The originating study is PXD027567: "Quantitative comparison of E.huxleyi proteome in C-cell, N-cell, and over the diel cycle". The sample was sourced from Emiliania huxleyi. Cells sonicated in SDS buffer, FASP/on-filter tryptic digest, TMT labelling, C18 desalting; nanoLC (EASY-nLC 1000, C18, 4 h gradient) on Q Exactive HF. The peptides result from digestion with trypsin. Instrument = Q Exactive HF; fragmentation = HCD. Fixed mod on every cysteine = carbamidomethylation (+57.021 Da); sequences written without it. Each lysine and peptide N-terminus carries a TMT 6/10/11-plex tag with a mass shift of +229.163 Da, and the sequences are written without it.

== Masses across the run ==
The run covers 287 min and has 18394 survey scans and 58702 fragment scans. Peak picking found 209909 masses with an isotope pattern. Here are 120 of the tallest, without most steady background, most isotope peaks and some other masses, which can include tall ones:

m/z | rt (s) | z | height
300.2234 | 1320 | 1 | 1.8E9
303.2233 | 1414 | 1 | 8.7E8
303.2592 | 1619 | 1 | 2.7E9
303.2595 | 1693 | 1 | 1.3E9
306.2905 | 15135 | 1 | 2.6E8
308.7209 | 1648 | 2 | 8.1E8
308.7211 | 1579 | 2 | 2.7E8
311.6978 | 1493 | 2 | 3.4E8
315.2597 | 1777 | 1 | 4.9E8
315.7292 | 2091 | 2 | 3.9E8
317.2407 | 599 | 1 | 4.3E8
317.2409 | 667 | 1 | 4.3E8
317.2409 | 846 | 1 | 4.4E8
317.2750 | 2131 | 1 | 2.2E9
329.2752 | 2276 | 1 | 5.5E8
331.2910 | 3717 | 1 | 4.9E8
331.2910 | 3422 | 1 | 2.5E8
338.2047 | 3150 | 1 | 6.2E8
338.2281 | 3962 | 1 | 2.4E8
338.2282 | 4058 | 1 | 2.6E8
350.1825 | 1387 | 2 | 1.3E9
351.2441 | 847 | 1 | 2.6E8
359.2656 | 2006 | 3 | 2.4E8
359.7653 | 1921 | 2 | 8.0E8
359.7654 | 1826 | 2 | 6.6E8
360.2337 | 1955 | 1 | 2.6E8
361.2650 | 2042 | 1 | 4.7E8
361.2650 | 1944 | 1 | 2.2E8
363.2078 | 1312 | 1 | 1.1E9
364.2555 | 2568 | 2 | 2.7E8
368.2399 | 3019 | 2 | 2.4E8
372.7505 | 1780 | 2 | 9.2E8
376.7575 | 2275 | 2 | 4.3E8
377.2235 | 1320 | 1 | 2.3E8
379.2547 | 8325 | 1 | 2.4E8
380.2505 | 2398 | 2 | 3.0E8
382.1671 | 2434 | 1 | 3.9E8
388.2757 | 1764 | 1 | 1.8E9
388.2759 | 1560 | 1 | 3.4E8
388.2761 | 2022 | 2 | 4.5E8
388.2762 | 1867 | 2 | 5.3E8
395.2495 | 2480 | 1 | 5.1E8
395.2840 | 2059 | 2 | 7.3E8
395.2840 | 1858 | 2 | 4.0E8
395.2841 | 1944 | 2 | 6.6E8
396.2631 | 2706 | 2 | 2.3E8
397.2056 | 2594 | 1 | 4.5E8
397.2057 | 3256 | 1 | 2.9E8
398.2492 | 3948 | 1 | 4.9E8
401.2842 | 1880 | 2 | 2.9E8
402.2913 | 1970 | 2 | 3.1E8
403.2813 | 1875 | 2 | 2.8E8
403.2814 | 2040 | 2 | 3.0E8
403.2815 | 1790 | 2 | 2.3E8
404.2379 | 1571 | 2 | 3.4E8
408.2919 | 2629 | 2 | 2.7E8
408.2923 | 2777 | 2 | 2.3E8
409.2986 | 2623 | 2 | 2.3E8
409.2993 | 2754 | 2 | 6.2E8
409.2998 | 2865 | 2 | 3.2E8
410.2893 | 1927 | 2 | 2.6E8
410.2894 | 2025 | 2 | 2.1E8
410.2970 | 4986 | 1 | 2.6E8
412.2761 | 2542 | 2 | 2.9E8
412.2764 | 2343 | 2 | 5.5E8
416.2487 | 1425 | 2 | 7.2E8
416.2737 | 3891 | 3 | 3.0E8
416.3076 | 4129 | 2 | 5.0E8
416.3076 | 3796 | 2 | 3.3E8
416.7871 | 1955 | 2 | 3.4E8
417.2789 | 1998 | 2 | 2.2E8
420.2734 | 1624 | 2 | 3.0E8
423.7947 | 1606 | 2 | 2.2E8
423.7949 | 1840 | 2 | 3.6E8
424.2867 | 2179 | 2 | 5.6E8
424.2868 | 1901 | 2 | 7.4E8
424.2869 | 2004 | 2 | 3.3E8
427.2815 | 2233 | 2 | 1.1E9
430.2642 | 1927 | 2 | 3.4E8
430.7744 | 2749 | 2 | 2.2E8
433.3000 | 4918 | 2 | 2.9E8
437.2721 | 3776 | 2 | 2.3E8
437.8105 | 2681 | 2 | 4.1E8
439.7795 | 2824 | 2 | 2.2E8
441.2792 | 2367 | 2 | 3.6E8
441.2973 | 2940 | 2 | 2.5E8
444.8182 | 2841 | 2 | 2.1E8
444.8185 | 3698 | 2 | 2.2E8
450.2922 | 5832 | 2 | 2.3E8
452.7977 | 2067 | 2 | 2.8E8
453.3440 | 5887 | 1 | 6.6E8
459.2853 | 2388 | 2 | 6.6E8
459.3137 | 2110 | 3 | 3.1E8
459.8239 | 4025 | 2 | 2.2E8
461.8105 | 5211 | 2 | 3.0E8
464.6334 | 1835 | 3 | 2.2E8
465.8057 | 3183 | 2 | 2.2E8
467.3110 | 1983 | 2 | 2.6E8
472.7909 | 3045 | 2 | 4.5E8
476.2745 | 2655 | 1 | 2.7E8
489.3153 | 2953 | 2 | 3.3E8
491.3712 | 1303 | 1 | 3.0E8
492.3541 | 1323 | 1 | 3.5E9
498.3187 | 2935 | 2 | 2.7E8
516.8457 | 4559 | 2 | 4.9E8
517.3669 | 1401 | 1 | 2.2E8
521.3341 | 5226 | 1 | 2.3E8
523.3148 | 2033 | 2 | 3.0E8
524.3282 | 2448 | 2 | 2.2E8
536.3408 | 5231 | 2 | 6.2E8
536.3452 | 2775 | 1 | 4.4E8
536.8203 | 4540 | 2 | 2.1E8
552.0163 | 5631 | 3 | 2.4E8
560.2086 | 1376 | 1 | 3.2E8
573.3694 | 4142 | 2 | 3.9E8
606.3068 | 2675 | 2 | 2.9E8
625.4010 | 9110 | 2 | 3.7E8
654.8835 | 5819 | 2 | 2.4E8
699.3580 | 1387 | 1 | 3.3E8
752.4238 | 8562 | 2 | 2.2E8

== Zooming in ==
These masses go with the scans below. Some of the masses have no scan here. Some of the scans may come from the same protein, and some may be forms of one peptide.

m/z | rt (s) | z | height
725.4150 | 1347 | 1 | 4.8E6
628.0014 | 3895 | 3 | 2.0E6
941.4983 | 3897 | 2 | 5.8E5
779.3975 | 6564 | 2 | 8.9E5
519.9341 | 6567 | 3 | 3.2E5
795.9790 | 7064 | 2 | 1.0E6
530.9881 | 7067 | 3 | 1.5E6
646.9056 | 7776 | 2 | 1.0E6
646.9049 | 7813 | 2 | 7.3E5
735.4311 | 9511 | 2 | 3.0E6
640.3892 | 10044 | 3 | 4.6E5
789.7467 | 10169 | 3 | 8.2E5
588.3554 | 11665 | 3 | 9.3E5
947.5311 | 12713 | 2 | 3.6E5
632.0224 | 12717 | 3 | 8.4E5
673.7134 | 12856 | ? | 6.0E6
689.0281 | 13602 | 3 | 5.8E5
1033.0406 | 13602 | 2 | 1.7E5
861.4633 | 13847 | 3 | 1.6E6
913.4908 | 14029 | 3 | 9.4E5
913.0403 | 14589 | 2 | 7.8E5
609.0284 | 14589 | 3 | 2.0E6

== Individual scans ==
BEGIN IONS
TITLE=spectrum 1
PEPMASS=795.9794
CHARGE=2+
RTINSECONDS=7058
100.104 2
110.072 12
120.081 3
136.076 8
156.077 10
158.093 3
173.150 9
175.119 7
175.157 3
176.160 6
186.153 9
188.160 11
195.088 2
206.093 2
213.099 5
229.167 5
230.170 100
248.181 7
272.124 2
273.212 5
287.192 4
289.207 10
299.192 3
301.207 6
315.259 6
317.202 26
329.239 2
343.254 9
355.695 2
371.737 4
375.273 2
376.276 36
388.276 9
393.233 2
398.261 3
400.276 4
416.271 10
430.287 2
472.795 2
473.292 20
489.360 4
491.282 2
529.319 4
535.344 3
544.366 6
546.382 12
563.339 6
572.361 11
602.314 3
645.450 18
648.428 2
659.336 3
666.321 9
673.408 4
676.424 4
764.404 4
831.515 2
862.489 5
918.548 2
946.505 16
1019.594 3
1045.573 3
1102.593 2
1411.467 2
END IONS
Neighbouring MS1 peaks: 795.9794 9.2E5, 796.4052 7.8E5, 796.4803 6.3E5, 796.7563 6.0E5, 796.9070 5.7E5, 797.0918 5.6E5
Candidates:
1. SVGVTSADVGIK	99%
From: histidine--tRNA ligase (EMIHUDRAFT_435908, R1CC51)
Annotated peaks: {"230.17": "tag ion", "272.12": "internal DVG", "289.21": "a1", "317.20": "b1", "376.28": "y1", "388.28": "a2", "398.26": "b2-H2O", "416.27": "b2", "473.29": "b3", "489.36": "y2", "544.37": "a4", "546.38": "y3", "572.36": "b4", "645.45": "y4", "673.41": "b5", "831.52": "y6", "918.55": "y7", "946.51": "b8", "1019.59": "y8", "1045.57": "b9", "1102.59": "b10"}

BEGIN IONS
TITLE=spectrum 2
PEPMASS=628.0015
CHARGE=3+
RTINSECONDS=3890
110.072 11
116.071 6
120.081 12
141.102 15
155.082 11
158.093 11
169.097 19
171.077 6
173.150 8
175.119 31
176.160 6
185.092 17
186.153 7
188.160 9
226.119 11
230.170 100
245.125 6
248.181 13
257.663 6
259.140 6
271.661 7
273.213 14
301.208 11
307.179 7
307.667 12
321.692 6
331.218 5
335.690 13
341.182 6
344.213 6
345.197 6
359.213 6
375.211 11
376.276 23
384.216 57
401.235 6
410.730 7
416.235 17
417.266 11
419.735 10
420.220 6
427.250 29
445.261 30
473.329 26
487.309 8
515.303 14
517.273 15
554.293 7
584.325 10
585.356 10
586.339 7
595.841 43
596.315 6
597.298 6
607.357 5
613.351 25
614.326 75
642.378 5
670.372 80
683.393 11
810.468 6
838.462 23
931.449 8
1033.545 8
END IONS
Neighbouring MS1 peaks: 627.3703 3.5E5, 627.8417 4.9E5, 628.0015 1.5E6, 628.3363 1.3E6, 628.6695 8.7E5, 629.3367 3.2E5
Candidates:
1. GGTPAGPAISTEPPSGTR	99%
From: histidine--tRNA ligase (EMIHUDRAFT_435908, R1CC51)
Annotated peaks: {"158.09": "y1-NH3", "175.12": "y1", "226.12": "internal PAG", "230.17": "tag ion", "259.14": "y5(2+)", "307.67": "y6(2+)", "344.21": "b2", "417.27": "a3", "420.22": "y4", "427.25": "b3-H2O", "445.26": "b3", "517.27": "y5", "585.36": "a5", "596.32": "y6-H2O", "597.30": "y6-NH3", "613.35": "b5", "614.33": "y6", "642.38": "a6", "670.37": "b6", "810.47": "a8", "838.46": "b8", "931.45": "y9"}

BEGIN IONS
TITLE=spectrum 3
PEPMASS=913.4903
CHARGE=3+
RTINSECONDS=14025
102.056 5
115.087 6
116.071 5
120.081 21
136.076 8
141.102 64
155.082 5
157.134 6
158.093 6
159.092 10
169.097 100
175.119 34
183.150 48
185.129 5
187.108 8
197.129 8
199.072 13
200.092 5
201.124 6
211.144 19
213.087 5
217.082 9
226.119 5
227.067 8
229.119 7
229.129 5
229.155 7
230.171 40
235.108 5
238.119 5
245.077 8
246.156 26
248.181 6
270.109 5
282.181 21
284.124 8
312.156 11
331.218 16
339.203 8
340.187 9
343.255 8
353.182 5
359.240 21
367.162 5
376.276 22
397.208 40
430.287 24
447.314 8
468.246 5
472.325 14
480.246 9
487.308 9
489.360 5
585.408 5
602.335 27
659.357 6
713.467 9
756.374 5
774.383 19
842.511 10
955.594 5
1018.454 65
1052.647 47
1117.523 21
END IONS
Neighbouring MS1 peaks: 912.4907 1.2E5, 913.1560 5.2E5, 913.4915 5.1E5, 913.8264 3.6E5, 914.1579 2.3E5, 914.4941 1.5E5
Candidates:
1. TVGDGDEDVPALDTAPIEQLLLAR at M+1	99%
From: Uncharacterized protein (EHUX00137_LOCUS11559, A0A7S3S0B0)
Annotated peaks: {"102.06": "Imm-E", "158.09": "y1-NH3", "175.12": "y1", "229.13": "y2-NH3", "230.17": "tag ion", "246.16": "y2", "282.18": "internal PAL", "312.16": "internal DVP", "331.22": "b1", "340.19": "internal PIE", "359.24": "y3", "397.21": "internal PALD", "430.29": "b2", "468.25": "internal PIEQ", "472.33": "y4", "487.31": "b3", "585.41": "y5", "602.34": "b4", "659.36": "b5", "713.47": "y6", "756.37": "b6-H2O", "774.38": "b6", "842.51": "y7", "955.59": "y8", "1018.45": "b8", "1052.65": "y9", "1117.52": "b9"}

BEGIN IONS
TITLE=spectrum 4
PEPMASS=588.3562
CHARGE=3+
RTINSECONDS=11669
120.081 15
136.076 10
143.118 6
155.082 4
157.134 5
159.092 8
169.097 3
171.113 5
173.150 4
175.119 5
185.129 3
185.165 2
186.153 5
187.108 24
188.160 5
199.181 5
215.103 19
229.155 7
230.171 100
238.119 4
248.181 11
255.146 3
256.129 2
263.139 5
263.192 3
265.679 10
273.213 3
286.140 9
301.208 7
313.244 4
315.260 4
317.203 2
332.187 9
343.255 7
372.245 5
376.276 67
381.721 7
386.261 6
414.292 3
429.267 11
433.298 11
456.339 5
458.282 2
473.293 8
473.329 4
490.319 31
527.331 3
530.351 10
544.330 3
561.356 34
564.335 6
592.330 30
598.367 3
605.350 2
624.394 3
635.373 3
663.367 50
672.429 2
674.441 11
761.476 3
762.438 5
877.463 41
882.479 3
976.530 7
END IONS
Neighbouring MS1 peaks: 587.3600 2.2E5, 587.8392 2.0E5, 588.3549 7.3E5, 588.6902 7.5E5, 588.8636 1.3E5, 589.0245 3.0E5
Candidates:
1. AAGYAVDVLLANK	99%
From: histidine--tRNA ligase (EMIHUDRAFT_435908, R1CC51)
Annotated peaks: {"136.08": "Imm-Y", "143.12": "internal AV-CO", "157.13": "internal LA-CO", "171.11": "internal AV", "185.13": "internal LA", "187.11": "internal VD-CO", "215.10": "internal VD", "230.17": "tag ion", "273.21": "a1", "286.14": "internal AVD", "301.21": "b1", "372.25": "b2", "376.28": "y1", "429.27": "b3", "473.29": "y2-NH3", "490.32": "y2", "544.33": "y3-NH3", "561.36": "y3", "564.34": "a4", "592.33": "b4", "635.37": "a5", "663.37": "b5", "674.44": "y4", "762.44": "b6", "877.46": "b7", "976.53": "b8"}
Another precursor seems to contribute: SPPIEEVIAAGVVPR/3 at m/z 588.35, with y1 175.12, y5 527.33, y6 598.37, b4 624.39, b6 882.48

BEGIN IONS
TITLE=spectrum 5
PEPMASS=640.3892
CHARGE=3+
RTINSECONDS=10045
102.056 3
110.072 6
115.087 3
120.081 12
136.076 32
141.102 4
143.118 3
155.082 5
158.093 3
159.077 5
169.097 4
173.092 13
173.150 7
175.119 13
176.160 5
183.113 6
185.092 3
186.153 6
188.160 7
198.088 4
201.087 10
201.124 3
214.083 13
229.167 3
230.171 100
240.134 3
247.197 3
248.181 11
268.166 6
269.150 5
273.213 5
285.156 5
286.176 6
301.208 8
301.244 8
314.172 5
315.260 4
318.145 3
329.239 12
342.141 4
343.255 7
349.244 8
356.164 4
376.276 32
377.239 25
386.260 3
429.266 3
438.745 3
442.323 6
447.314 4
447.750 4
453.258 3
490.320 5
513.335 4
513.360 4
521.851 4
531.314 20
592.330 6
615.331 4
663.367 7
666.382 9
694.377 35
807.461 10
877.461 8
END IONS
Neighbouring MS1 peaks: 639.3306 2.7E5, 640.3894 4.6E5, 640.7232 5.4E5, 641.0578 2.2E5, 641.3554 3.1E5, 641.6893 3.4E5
Compared with scan 4, this peptide measures about 156.10 Da heavier. Shared peaks include that scan's b1, b3, b4, b5 and b7.
Candidates:
1. AAGYAVDVLLANKR	60%
From: histidine--tRNA ligase (EMIHUDRAFT_435908, R1CC51), if the peptide is right
Annotated peaks: {"136.08": "Imm-Y", "158.09": "y1-NH3", "175.12": "y1", "230.17": "tag ion", "273.21": "a1", "301.21": "b1", "429.27": "b3", "513.34": "y7-NH3(2+)", "521.85": "y7(2+)", "592.33": "b4", "663.37": "b5", "877.46": "b7"}

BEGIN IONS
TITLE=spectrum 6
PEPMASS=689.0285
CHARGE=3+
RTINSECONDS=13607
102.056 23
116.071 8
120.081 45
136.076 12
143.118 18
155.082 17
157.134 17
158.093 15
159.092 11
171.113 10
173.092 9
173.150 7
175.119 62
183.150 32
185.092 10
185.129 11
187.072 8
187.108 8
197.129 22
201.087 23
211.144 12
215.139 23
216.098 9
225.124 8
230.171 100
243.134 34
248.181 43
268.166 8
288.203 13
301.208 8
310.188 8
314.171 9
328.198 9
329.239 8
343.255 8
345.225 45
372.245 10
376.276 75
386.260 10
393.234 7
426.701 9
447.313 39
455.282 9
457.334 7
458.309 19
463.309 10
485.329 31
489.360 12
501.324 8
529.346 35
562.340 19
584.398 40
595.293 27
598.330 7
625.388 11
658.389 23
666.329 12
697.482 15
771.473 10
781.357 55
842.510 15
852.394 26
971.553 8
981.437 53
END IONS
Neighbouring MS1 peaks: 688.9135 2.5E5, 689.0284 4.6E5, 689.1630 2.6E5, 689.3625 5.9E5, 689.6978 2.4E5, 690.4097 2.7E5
Candidates:
1. YSDADAELEALEALGIR	99%
From: Uncharacterized protein (EHUX00137_LOCUS11559, A0A7S3S0B0)
Annotated peaks: {"102.06": "Imm-E", "136.08": "Imm-Y", "158.09": "y1-NH3", "175.12": "y1", "230.17": "tag ion", "288.20": "y2", "314.17": "internal AEL", "328.20": "y3-NH3", "345.23": "y3", "393.23": "b1", "458.31": "y4", "529.35": "y5", "595.29": "b3", "658.39": "y6", "666.33": "b4", "771.47": "y7", "781.36": "b5", "842.51": "y8", "852.39": "b6", "971.55": "y9", "981.44": "b7"}

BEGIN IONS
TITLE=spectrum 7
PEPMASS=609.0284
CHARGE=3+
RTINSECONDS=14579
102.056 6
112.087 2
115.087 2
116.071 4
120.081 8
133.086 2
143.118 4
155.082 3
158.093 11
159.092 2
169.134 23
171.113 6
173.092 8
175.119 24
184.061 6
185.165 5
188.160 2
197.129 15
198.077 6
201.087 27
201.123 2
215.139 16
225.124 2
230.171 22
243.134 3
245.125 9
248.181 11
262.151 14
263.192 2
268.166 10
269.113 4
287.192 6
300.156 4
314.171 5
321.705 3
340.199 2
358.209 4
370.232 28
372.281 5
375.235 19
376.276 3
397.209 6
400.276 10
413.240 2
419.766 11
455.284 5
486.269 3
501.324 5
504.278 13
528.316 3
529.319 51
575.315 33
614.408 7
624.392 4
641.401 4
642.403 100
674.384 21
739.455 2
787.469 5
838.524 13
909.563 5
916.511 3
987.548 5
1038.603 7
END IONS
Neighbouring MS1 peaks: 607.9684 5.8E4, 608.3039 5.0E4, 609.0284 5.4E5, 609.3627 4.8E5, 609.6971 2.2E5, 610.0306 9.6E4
Candidates:
1. GIELPVAELVAELSR	99%
From: histidine--tRNA ligase (EMIHUDRAFT_435908, R1CC51)
Annotated peaks: {"102.06": "Imm-E", "112.09": "Imm-R-NH3", "143.12": "internal VA-CO", "158.09": "y1-NH3", "169.13": "internal PV-CO", "171.11": "internal VA", "173.09": "internal AE-CO", "175.12": "y1", "197.13": "internal PV", "201.09": "internal AE", "201.12": "internal LS", "215.14": "internal IE-CO", "225.12": "internal IE-H2O", "230.17": "tag ion", "243.13": "internal IE", "245.13": "y2-NH3", "262.15": "y2", "268.17": "internal PVA", "287.19": "b1", "300.16": "internal VAE", "314.17": "internal AEL", "358.21": "y3-NH3", "372.28": "a2", "375.24": "y3", "397.21": "internal PVAE", "400.28": "b2", "413.24": "internal VAEL", "486.27": "y4-H2O", "501.32": "a3", "504.28": "y4", "529.32": "b3", "575.32": "y5", "614.41": "a4", "624.39": "b4-H2O", "642.40": "b4", "674.38": "y6", "739.46": "b5", "787.47": "y7", "838.52": "b6", "909.56": "b7", "916.51": "y8", "987.55": "y9", "1038.60": "b8"}

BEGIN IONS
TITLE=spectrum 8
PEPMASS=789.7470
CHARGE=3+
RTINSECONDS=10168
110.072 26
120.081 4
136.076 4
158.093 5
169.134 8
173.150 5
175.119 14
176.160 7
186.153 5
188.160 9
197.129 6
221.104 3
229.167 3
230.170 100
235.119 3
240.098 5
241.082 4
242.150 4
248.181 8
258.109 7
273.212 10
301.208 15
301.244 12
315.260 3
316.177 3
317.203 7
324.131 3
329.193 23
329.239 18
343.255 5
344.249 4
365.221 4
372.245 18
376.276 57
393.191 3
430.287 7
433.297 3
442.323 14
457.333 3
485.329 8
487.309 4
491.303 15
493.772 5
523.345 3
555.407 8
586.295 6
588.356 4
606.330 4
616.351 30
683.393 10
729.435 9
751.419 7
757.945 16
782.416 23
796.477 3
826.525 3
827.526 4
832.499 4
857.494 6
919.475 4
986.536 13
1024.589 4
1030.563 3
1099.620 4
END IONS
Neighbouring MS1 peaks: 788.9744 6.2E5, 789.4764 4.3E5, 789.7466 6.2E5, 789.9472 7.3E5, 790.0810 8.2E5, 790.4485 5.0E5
Candidates:
1. SIGELQELVGEHPVAADAM(+15.99)R	99%
From: histidine--tRNA ligase (EMIHUDRAFT_435908, R1CC51)
Annotated peaks: {"110.07": "Imm-H", "158.09": "y1-NH3", "175.12": "y1", "230.17": "tag ion", "317.20": "b1", "329.19": "y3-CH4SO", "393.19": "y3", "430.29": "b2", "487.31": "b3", "586.30": "y6-CH4SO", "588.36": "a4", "616.35": "b4", "729.44": "b5", "782.42": "y8-CH4SO", "857.49": "b6", "919.48": "y9-CH4SO", "986.54": "b7", "1099.62": "b8"}

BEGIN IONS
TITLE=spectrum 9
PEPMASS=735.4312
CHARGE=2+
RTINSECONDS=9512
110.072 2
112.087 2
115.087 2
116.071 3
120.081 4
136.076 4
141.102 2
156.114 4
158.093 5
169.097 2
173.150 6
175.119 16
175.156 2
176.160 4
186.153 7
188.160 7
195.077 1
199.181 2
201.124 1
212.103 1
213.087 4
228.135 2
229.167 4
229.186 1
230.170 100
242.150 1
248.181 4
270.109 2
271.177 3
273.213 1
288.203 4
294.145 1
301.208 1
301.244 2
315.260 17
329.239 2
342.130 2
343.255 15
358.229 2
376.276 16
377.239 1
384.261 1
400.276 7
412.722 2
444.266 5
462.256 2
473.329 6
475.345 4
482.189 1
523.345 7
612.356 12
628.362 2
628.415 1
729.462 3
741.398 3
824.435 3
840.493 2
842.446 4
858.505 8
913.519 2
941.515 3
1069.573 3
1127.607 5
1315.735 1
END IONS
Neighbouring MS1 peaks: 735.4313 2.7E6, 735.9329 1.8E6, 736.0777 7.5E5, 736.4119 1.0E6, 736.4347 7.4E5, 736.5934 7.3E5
Candidates:
1. IGPDETVQLLR	99%
From: histidine--tRNA ligase (EMIHUDRAFT_435908, R1CC51)
Annotated peaks: {"112.09": "Imm-R-NH3", "158.09": "y1-NH3", "175.12": "y1", "230.17": "tag ion", "270.11": "internal GPD", "271.18": "y2-NH3", "288.20": "y2", "315.26": "a1", "342.13": "internal PDE", "343.26": "b1", "384.26": "y3-NH3", "400.28": "b2", "612.36": "b4", "628.42": "y5", "729.46": "y6", "741.40": "b5", "824.44": "b6-H2O", "840.49": "y7-H2O", "842.45": "b6", "858.51": "y7", "913.52": "a7", "941.52": "b7", "1069.57": "b8", "1127.61": "y10"}

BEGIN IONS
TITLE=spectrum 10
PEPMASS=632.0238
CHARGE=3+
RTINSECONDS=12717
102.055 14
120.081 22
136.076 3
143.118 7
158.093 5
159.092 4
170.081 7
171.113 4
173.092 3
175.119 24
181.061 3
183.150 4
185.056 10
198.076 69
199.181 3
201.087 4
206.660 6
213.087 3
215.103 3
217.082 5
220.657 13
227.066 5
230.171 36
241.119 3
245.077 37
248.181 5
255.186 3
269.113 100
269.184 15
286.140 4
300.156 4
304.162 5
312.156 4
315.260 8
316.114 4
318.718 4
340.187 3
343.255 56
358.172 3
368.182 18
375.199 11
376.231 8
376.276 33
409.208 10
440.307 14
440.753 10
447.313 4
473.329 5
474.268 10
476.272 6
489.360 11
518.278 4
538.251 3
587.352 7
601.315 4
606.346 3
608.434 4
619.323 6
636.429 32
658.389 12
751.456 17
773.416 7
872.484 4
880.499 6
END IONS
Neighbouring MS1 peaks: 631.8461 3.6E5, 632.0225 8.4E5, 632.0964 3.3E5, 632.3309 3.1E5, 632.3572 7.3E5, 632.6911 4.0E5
Candidates:
1. LPPVDEAAVDALVAER	99%
From: Uncharacterized protein (EHUX00137_LOCUS11559, A0A7S3S0B0)
Annotated peaks: {"102.06": "Imm-E", "158.09": "y1-NH3", "175.12": "y1", "230.17": "tag ion", "286.14": "internal AVD", "300.16": "internal DAL", "304.16": "y2", "312.16": "internal PVD", "315.26": "a1", "316.11": "internal DEA", "343.26": "b1", "358.17": "y3-NH3", "375.20": "y3", "409.21": "internal PPVD", "440.31": "b2", "474.27": "y4", "538.25": "internal PPVDE", "587.35": "y5", "608.43": "a4", "636.43": "b4", "658.39": "y6", "751.46": "b5", "773.42": "y7", "872.48": "y8", "880.50": "b6"}

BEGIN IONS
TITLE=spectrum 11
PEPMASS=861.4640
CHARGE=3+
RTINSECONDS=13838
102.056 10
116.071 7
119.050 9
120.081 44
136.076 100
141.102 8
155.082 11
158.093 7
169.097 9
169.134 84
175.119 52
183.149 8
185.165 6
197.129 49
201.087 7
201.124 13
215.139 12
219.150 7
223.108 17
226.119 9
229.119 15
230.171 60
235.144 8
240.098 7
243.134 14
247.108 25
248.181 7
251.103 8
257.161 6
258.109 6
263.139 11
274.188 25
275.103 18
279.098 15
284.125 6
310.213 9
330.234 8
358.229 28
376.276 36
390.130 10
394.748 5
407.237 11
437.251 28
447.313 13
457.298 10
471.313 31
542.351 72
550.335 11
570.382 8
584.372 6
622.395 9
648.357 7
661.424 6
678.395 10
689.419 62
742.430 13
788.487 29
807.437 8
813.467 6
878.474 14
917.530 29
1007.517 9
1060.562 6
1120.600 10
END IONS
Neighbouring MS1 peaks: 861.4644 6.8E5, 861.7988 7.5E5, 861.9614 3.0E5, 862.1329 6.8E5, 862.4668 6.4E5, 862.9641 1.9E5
Candidates:
1. QLAFVEYDAPVLEAEQLYVR	99%
From: histidine--tRNA ligase (EMIHUDRAFT_435908, R1CC51)
Annotated peaks: {"102.06": "Imm-E", "120.08": "Imm-F", "136.08": "Imm-Y", "141.10": "internal AP-CO", "158.09": "y1-NH3", "169.10": "internal AP", "169.13": "internal PV-CO", "175.12": "y1", "197.13": "internal PV", "201.09": "internal EA", "201.12": "internal VE-CO", "215.14": "internal LE-CO", "229.12": "internal VE", "230.17": "tag ion", "235.14": "internal YV-CO", "240.10": "internal EQ-H2O", "243.13": "internal LE", "251.10": "internal YD-CO", "257.16": "y2-NH3", "258.11": "internal EQ", "263.14": "internal YV", "274.19": "y2", "279.10": "internal YD", "284.13": "internal DAP", "310.21": "internal PVL", "330.23": "a1", "358.23": "b1", "437.25": "y3", "471.31": "b2", "542.35": "b3", "550.34": "y4", "661.42": "a4", "678.40": "y5", "689.42": "b4", "788.49": "b5", "807.44": "y6", "878.47": "y7", "917.53": "b6", "1007.52": "y8", "1120.60": "y9"}

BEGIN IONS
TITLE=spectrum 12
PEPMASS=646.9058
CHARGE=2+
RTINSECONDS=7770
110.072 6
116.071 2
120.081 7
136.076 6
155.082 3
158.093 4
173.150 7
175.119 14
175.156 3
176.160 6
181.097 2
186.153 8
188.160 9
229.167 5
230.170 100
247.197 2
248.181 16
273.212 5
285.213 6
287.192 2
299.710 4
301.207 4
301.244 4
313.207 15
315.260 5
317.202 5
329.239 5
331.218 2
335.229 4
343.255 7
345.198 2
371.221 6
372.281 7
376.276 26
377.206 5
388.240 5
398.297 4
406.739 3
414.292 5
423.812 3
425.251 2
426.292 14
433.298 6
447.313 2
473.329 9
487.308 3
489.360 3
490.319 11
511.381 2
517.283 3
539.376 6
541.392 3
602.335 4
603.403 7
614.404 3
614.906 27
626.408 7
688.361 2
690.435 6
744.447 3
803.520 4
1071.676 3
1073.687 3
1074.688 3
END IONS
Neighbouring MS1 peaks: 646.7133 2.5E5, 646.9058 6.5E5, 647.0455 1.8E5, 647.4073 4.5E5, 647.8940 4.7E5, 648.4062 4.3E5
Candidates:
1. M(+15.99)ILSLGGK	90%
From: histidine--tRNA ligase (EMIHUDRAFT_435908, R1CC51)
Annotated peaks: {"230.17": "tag ion", "376.28": "y1", "377.21": "b1", "426.29": "b2-CH4SO", "433.30": "y2", "490.32": "y3", "539.38": "b3-CH4SO", "603.40": "y4", "614.91": "prec-CH4SO(2+)", "626.41": "b4-CH4SO", "690.44": "y5", "803.52": "y6"}

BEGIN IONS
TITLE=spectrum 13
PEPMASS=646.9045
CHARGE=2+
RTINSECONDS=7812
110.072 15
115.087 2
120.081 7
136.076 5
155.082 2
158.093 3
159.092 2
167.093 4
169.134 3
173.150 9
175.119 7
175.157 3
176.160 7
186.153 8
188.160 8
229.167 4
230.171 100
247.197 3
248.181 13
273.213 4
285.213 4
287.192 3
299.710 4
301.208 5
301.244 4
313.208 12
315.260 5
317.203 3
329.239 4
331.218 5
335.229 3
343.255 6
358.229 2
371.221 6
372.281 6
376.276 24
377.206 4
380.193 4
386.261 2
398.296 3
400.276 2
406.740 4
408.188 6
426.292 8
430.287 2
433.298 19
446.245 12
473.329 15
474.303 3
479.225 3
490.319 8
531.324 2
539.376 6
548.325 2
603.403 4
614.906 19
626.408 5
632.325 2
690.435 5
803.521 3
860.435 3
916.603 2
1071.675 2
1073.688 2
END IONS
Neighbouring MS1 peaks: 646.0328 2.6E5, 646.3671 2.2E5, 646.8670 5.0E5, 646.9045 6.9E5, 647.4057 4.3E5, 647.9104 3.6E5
Same precursor as scan 12. Recurring here: that scan's b1, y1, y2, y3, y4, y5 and y6.
Candidates:
1. M(+15.99)ILSLGGK	95%
From: histidine--tRNA ligase (EMIHUDRAFT_435908, R1CC51)
Annotated peaks: {"230.17": "tag ion", "376.28": "y1", "377.21": "b1", "426.29": "b2-CH4SO", "433.30": "y2", "490.32": "y3", "539.38": "b3-CH4SO", "603.40": "y4", "614.91": "prec-CH4SO(2+)", "626.41": "b4-CH4SO", "690.44": "y5", "803.52": "y6", "916.60": "y7"}

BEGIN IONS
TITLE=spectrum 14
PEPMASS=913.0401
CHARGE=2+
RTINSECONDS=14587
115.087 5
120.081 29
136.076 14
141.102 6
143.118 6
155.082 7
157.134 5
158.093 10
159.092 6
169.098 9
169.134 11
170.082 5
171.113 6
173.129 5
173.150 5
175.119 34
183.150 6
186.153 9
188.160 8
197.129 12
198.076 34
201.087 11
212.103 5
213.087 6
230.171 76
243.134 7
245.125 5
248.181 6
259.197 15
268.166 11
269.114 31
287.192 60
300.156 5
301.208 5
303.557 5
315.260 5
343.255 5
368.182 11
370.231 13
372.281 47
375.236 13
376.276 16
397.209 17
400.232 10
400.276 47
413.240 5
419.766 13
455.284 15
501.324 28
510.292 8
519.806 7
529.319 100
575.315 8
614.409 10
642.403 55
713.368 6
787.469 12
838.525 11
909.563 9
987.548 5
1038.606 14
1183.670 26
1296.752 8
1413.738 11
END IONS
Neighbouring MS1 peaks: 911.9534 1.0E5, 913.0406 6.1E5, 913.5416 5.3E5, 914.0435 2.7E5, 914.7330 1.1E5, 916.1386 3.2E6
Same neutral mass as scan 7, in a different charge state and at about the same time. The peaks in common include scan 7's b6, b7, b8, y1, y3, y5, y7 and y9.
Candidates:
1. GIELPVAELVAELSR	99%
From: histidine--tRNA ligase (EMIHUDRAFT_435908, R1CC51)
Annotated peaks: {"143.12": "internal VA-CO", "158.09": "y1-NH3", "169.13": "internal PV-CO", "171.11": "internal VA", "175.12": "y1", "197.13": "internal PV", "201.09": "internal AE", "230.17": "tag ion", "243.13": "internal IE", "245.13": "y2-NH3", "259.20": "a1", "268.17": "internal PVA", "287.19": "b1", "300.16": "internal VAE", "372.28": "a2", "375.24": "y3", "397.21": "internal PVAE", "400.28": "b2", "413.24": "internal VAEL", "501.32": "a3", "510.29": "internal PVAEL", "529.32": "b3", "575.32": "y5", "614.41": "a4", "642.40": "b4", "787.47": "y7", "838.53": "b6", "909.56": "b7", "987.55": "y9", "1038.61": "b8", "1183.67": "y11", "1296.75": "y12"}

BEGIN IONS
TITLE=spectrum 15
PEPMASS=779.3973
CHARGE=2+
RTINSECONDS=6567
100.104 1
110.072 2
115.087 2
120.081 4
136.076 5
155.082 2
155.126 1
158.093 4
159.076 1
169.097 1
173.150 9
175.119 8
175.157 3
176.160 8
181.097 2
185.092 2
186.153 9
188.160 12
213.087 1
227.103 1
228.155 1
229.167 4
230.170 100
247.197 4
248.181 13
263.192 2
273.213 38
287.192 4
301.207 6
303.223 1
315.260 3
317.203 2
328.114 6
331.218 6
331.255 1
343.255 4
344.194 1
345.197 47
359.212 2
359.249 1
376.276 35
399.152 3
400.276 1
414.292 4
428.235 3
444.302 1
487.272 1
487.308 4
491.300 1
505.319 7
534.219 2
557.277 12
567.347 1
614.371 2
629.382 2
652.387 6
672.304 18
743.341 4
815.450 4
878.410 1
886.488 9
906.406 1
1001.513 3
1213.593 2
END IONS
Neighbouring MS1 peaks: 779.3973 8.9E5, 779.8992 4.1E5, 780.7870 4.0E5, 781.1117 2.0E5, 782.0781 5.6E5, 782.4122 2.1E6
Candidates:
1. DPDDAYFEK	99%
From: Uncharacterized protein (EHUX00137_LOCUS11559, A0A7S3S0B0)
Annotated peaks: {"120.08": "Imm-F", "136.08": "Imm-Y", "230.17": "tag ion", "317.20": "a1", "328.11": "internal PDD", "345.20": "b1", "359.25": "y1-NH3", "376.28": "y1", "399.15": "internal PDDA", "487.31": "y2-H2O", "505.32": "y2", "557.28": "b3", "652.39": "y3", "672.30": "b4", "743.34": "b5", "815.45": "y4", "878.41": "a6", "886.49": "y5", "906.41": "b6", "1001.51": "y6", "1213.59": "y8"}

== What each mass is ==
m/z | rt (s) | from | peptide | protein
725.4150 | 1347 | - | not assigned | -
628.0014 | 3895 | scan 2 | GGTPAGPAISTEPPSGTR | histidine--tRNA ligase (R1CC51)
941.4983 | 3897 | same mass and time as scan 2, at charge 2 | GGTPAGPAISTEPPSGTR | histidine--tRNA ligase (R1CC51)
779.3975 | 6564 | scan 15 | DPDDAYFEK | Uncharacterized protein (A0A7S3S0B0)
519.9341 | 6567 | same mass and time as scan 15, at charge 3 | DPDDAYFEK | Uncharacterized protein (A0A7S3S0B0)
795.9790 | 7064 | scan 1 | SVGVTSADVGIK | histidine--tRNA ligase (R1CC51)
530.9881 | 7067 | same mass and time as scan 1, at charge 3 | SVGVTSADVGIK | histidine--tRNA ligase (R1CC51)
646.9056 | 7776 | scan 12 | M(+15.99)ILSLGGK | histidine--tRNA ligase (R1CC51)
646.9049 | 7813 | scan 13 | M(+15.99)ILSLGGK | histidine--tRNA ligase (R1CC51)
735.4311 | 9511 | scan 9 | IGPDETVQLLR | histidine--tRNA ligase (R1CC51)
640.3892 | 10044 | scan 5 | AAGYAVDVLLANKR (uncertain) | histidine--tRNA ligase (R1CC51), if the peptide is right
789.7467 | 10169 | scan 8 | SIGELQELVGEHPVAADAM(+15.99)R | histidine--tRNA ligase (R1CC51)
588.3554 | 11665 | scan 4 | AAGYAVDVLLANK | histidine--tRNA ligase (R1CC51)
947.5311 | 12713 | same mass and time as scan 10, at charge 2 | LPPVDEAAVDALVAER | Uncharacterized protein (A0A7S3S0B0)
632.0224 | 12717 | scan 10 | LPPVDEAAVDALVAER | Uncharacterized protein (A0A7S3S0B0)
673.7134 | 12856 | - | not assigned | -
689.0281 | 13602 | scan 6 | YSDADAELEALEALGIR | Uncharacterized protein (A0A7S3S0B0)
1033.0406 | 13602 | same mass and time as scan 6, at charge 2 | YSDADAELEALEALGIR | Uncharacterized protein (A0A7S3S0B0)
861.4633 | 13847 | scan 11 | QLAFVEYDAPVLEAEQLYVR | histidine--tRNA ligase (R1CC51)
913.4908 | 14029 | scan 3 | TVGDGDEDVPALDTAPIEQLLLAR at M+1 | Uncharacterized protein (A0A7S3S0B0)
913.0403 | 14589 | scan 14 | GIELPVAELVAELSR | histidine--tRNA ligase (R1CC51)
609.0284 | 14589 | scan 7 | GIELPVAELVAELSR | histidine--tRNA ligase (R1CC51)

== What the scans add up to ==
- Scans 1, 2, 4, 7, 8, 9, 11, 12, 13 and 14: 8 peptides of histidine--tRNA ligase (EMIHUDRAFT_435908, R1CC51). These scans cover residues 171-188, 211-230, 264-271, 327-338, 372-382, 402-421, 541-553 and 602-616 of its 628 residues. Scan 5 may belong here too.
- Scans 3, 6, 10 and 15: 4 peptides of Uncharacterized protein (EHUX00137_LOCUS11559, A0A7S3S0B0). These scans cover residues 53-61, 65-80, 193-209 and 231-254 of its 370 residues.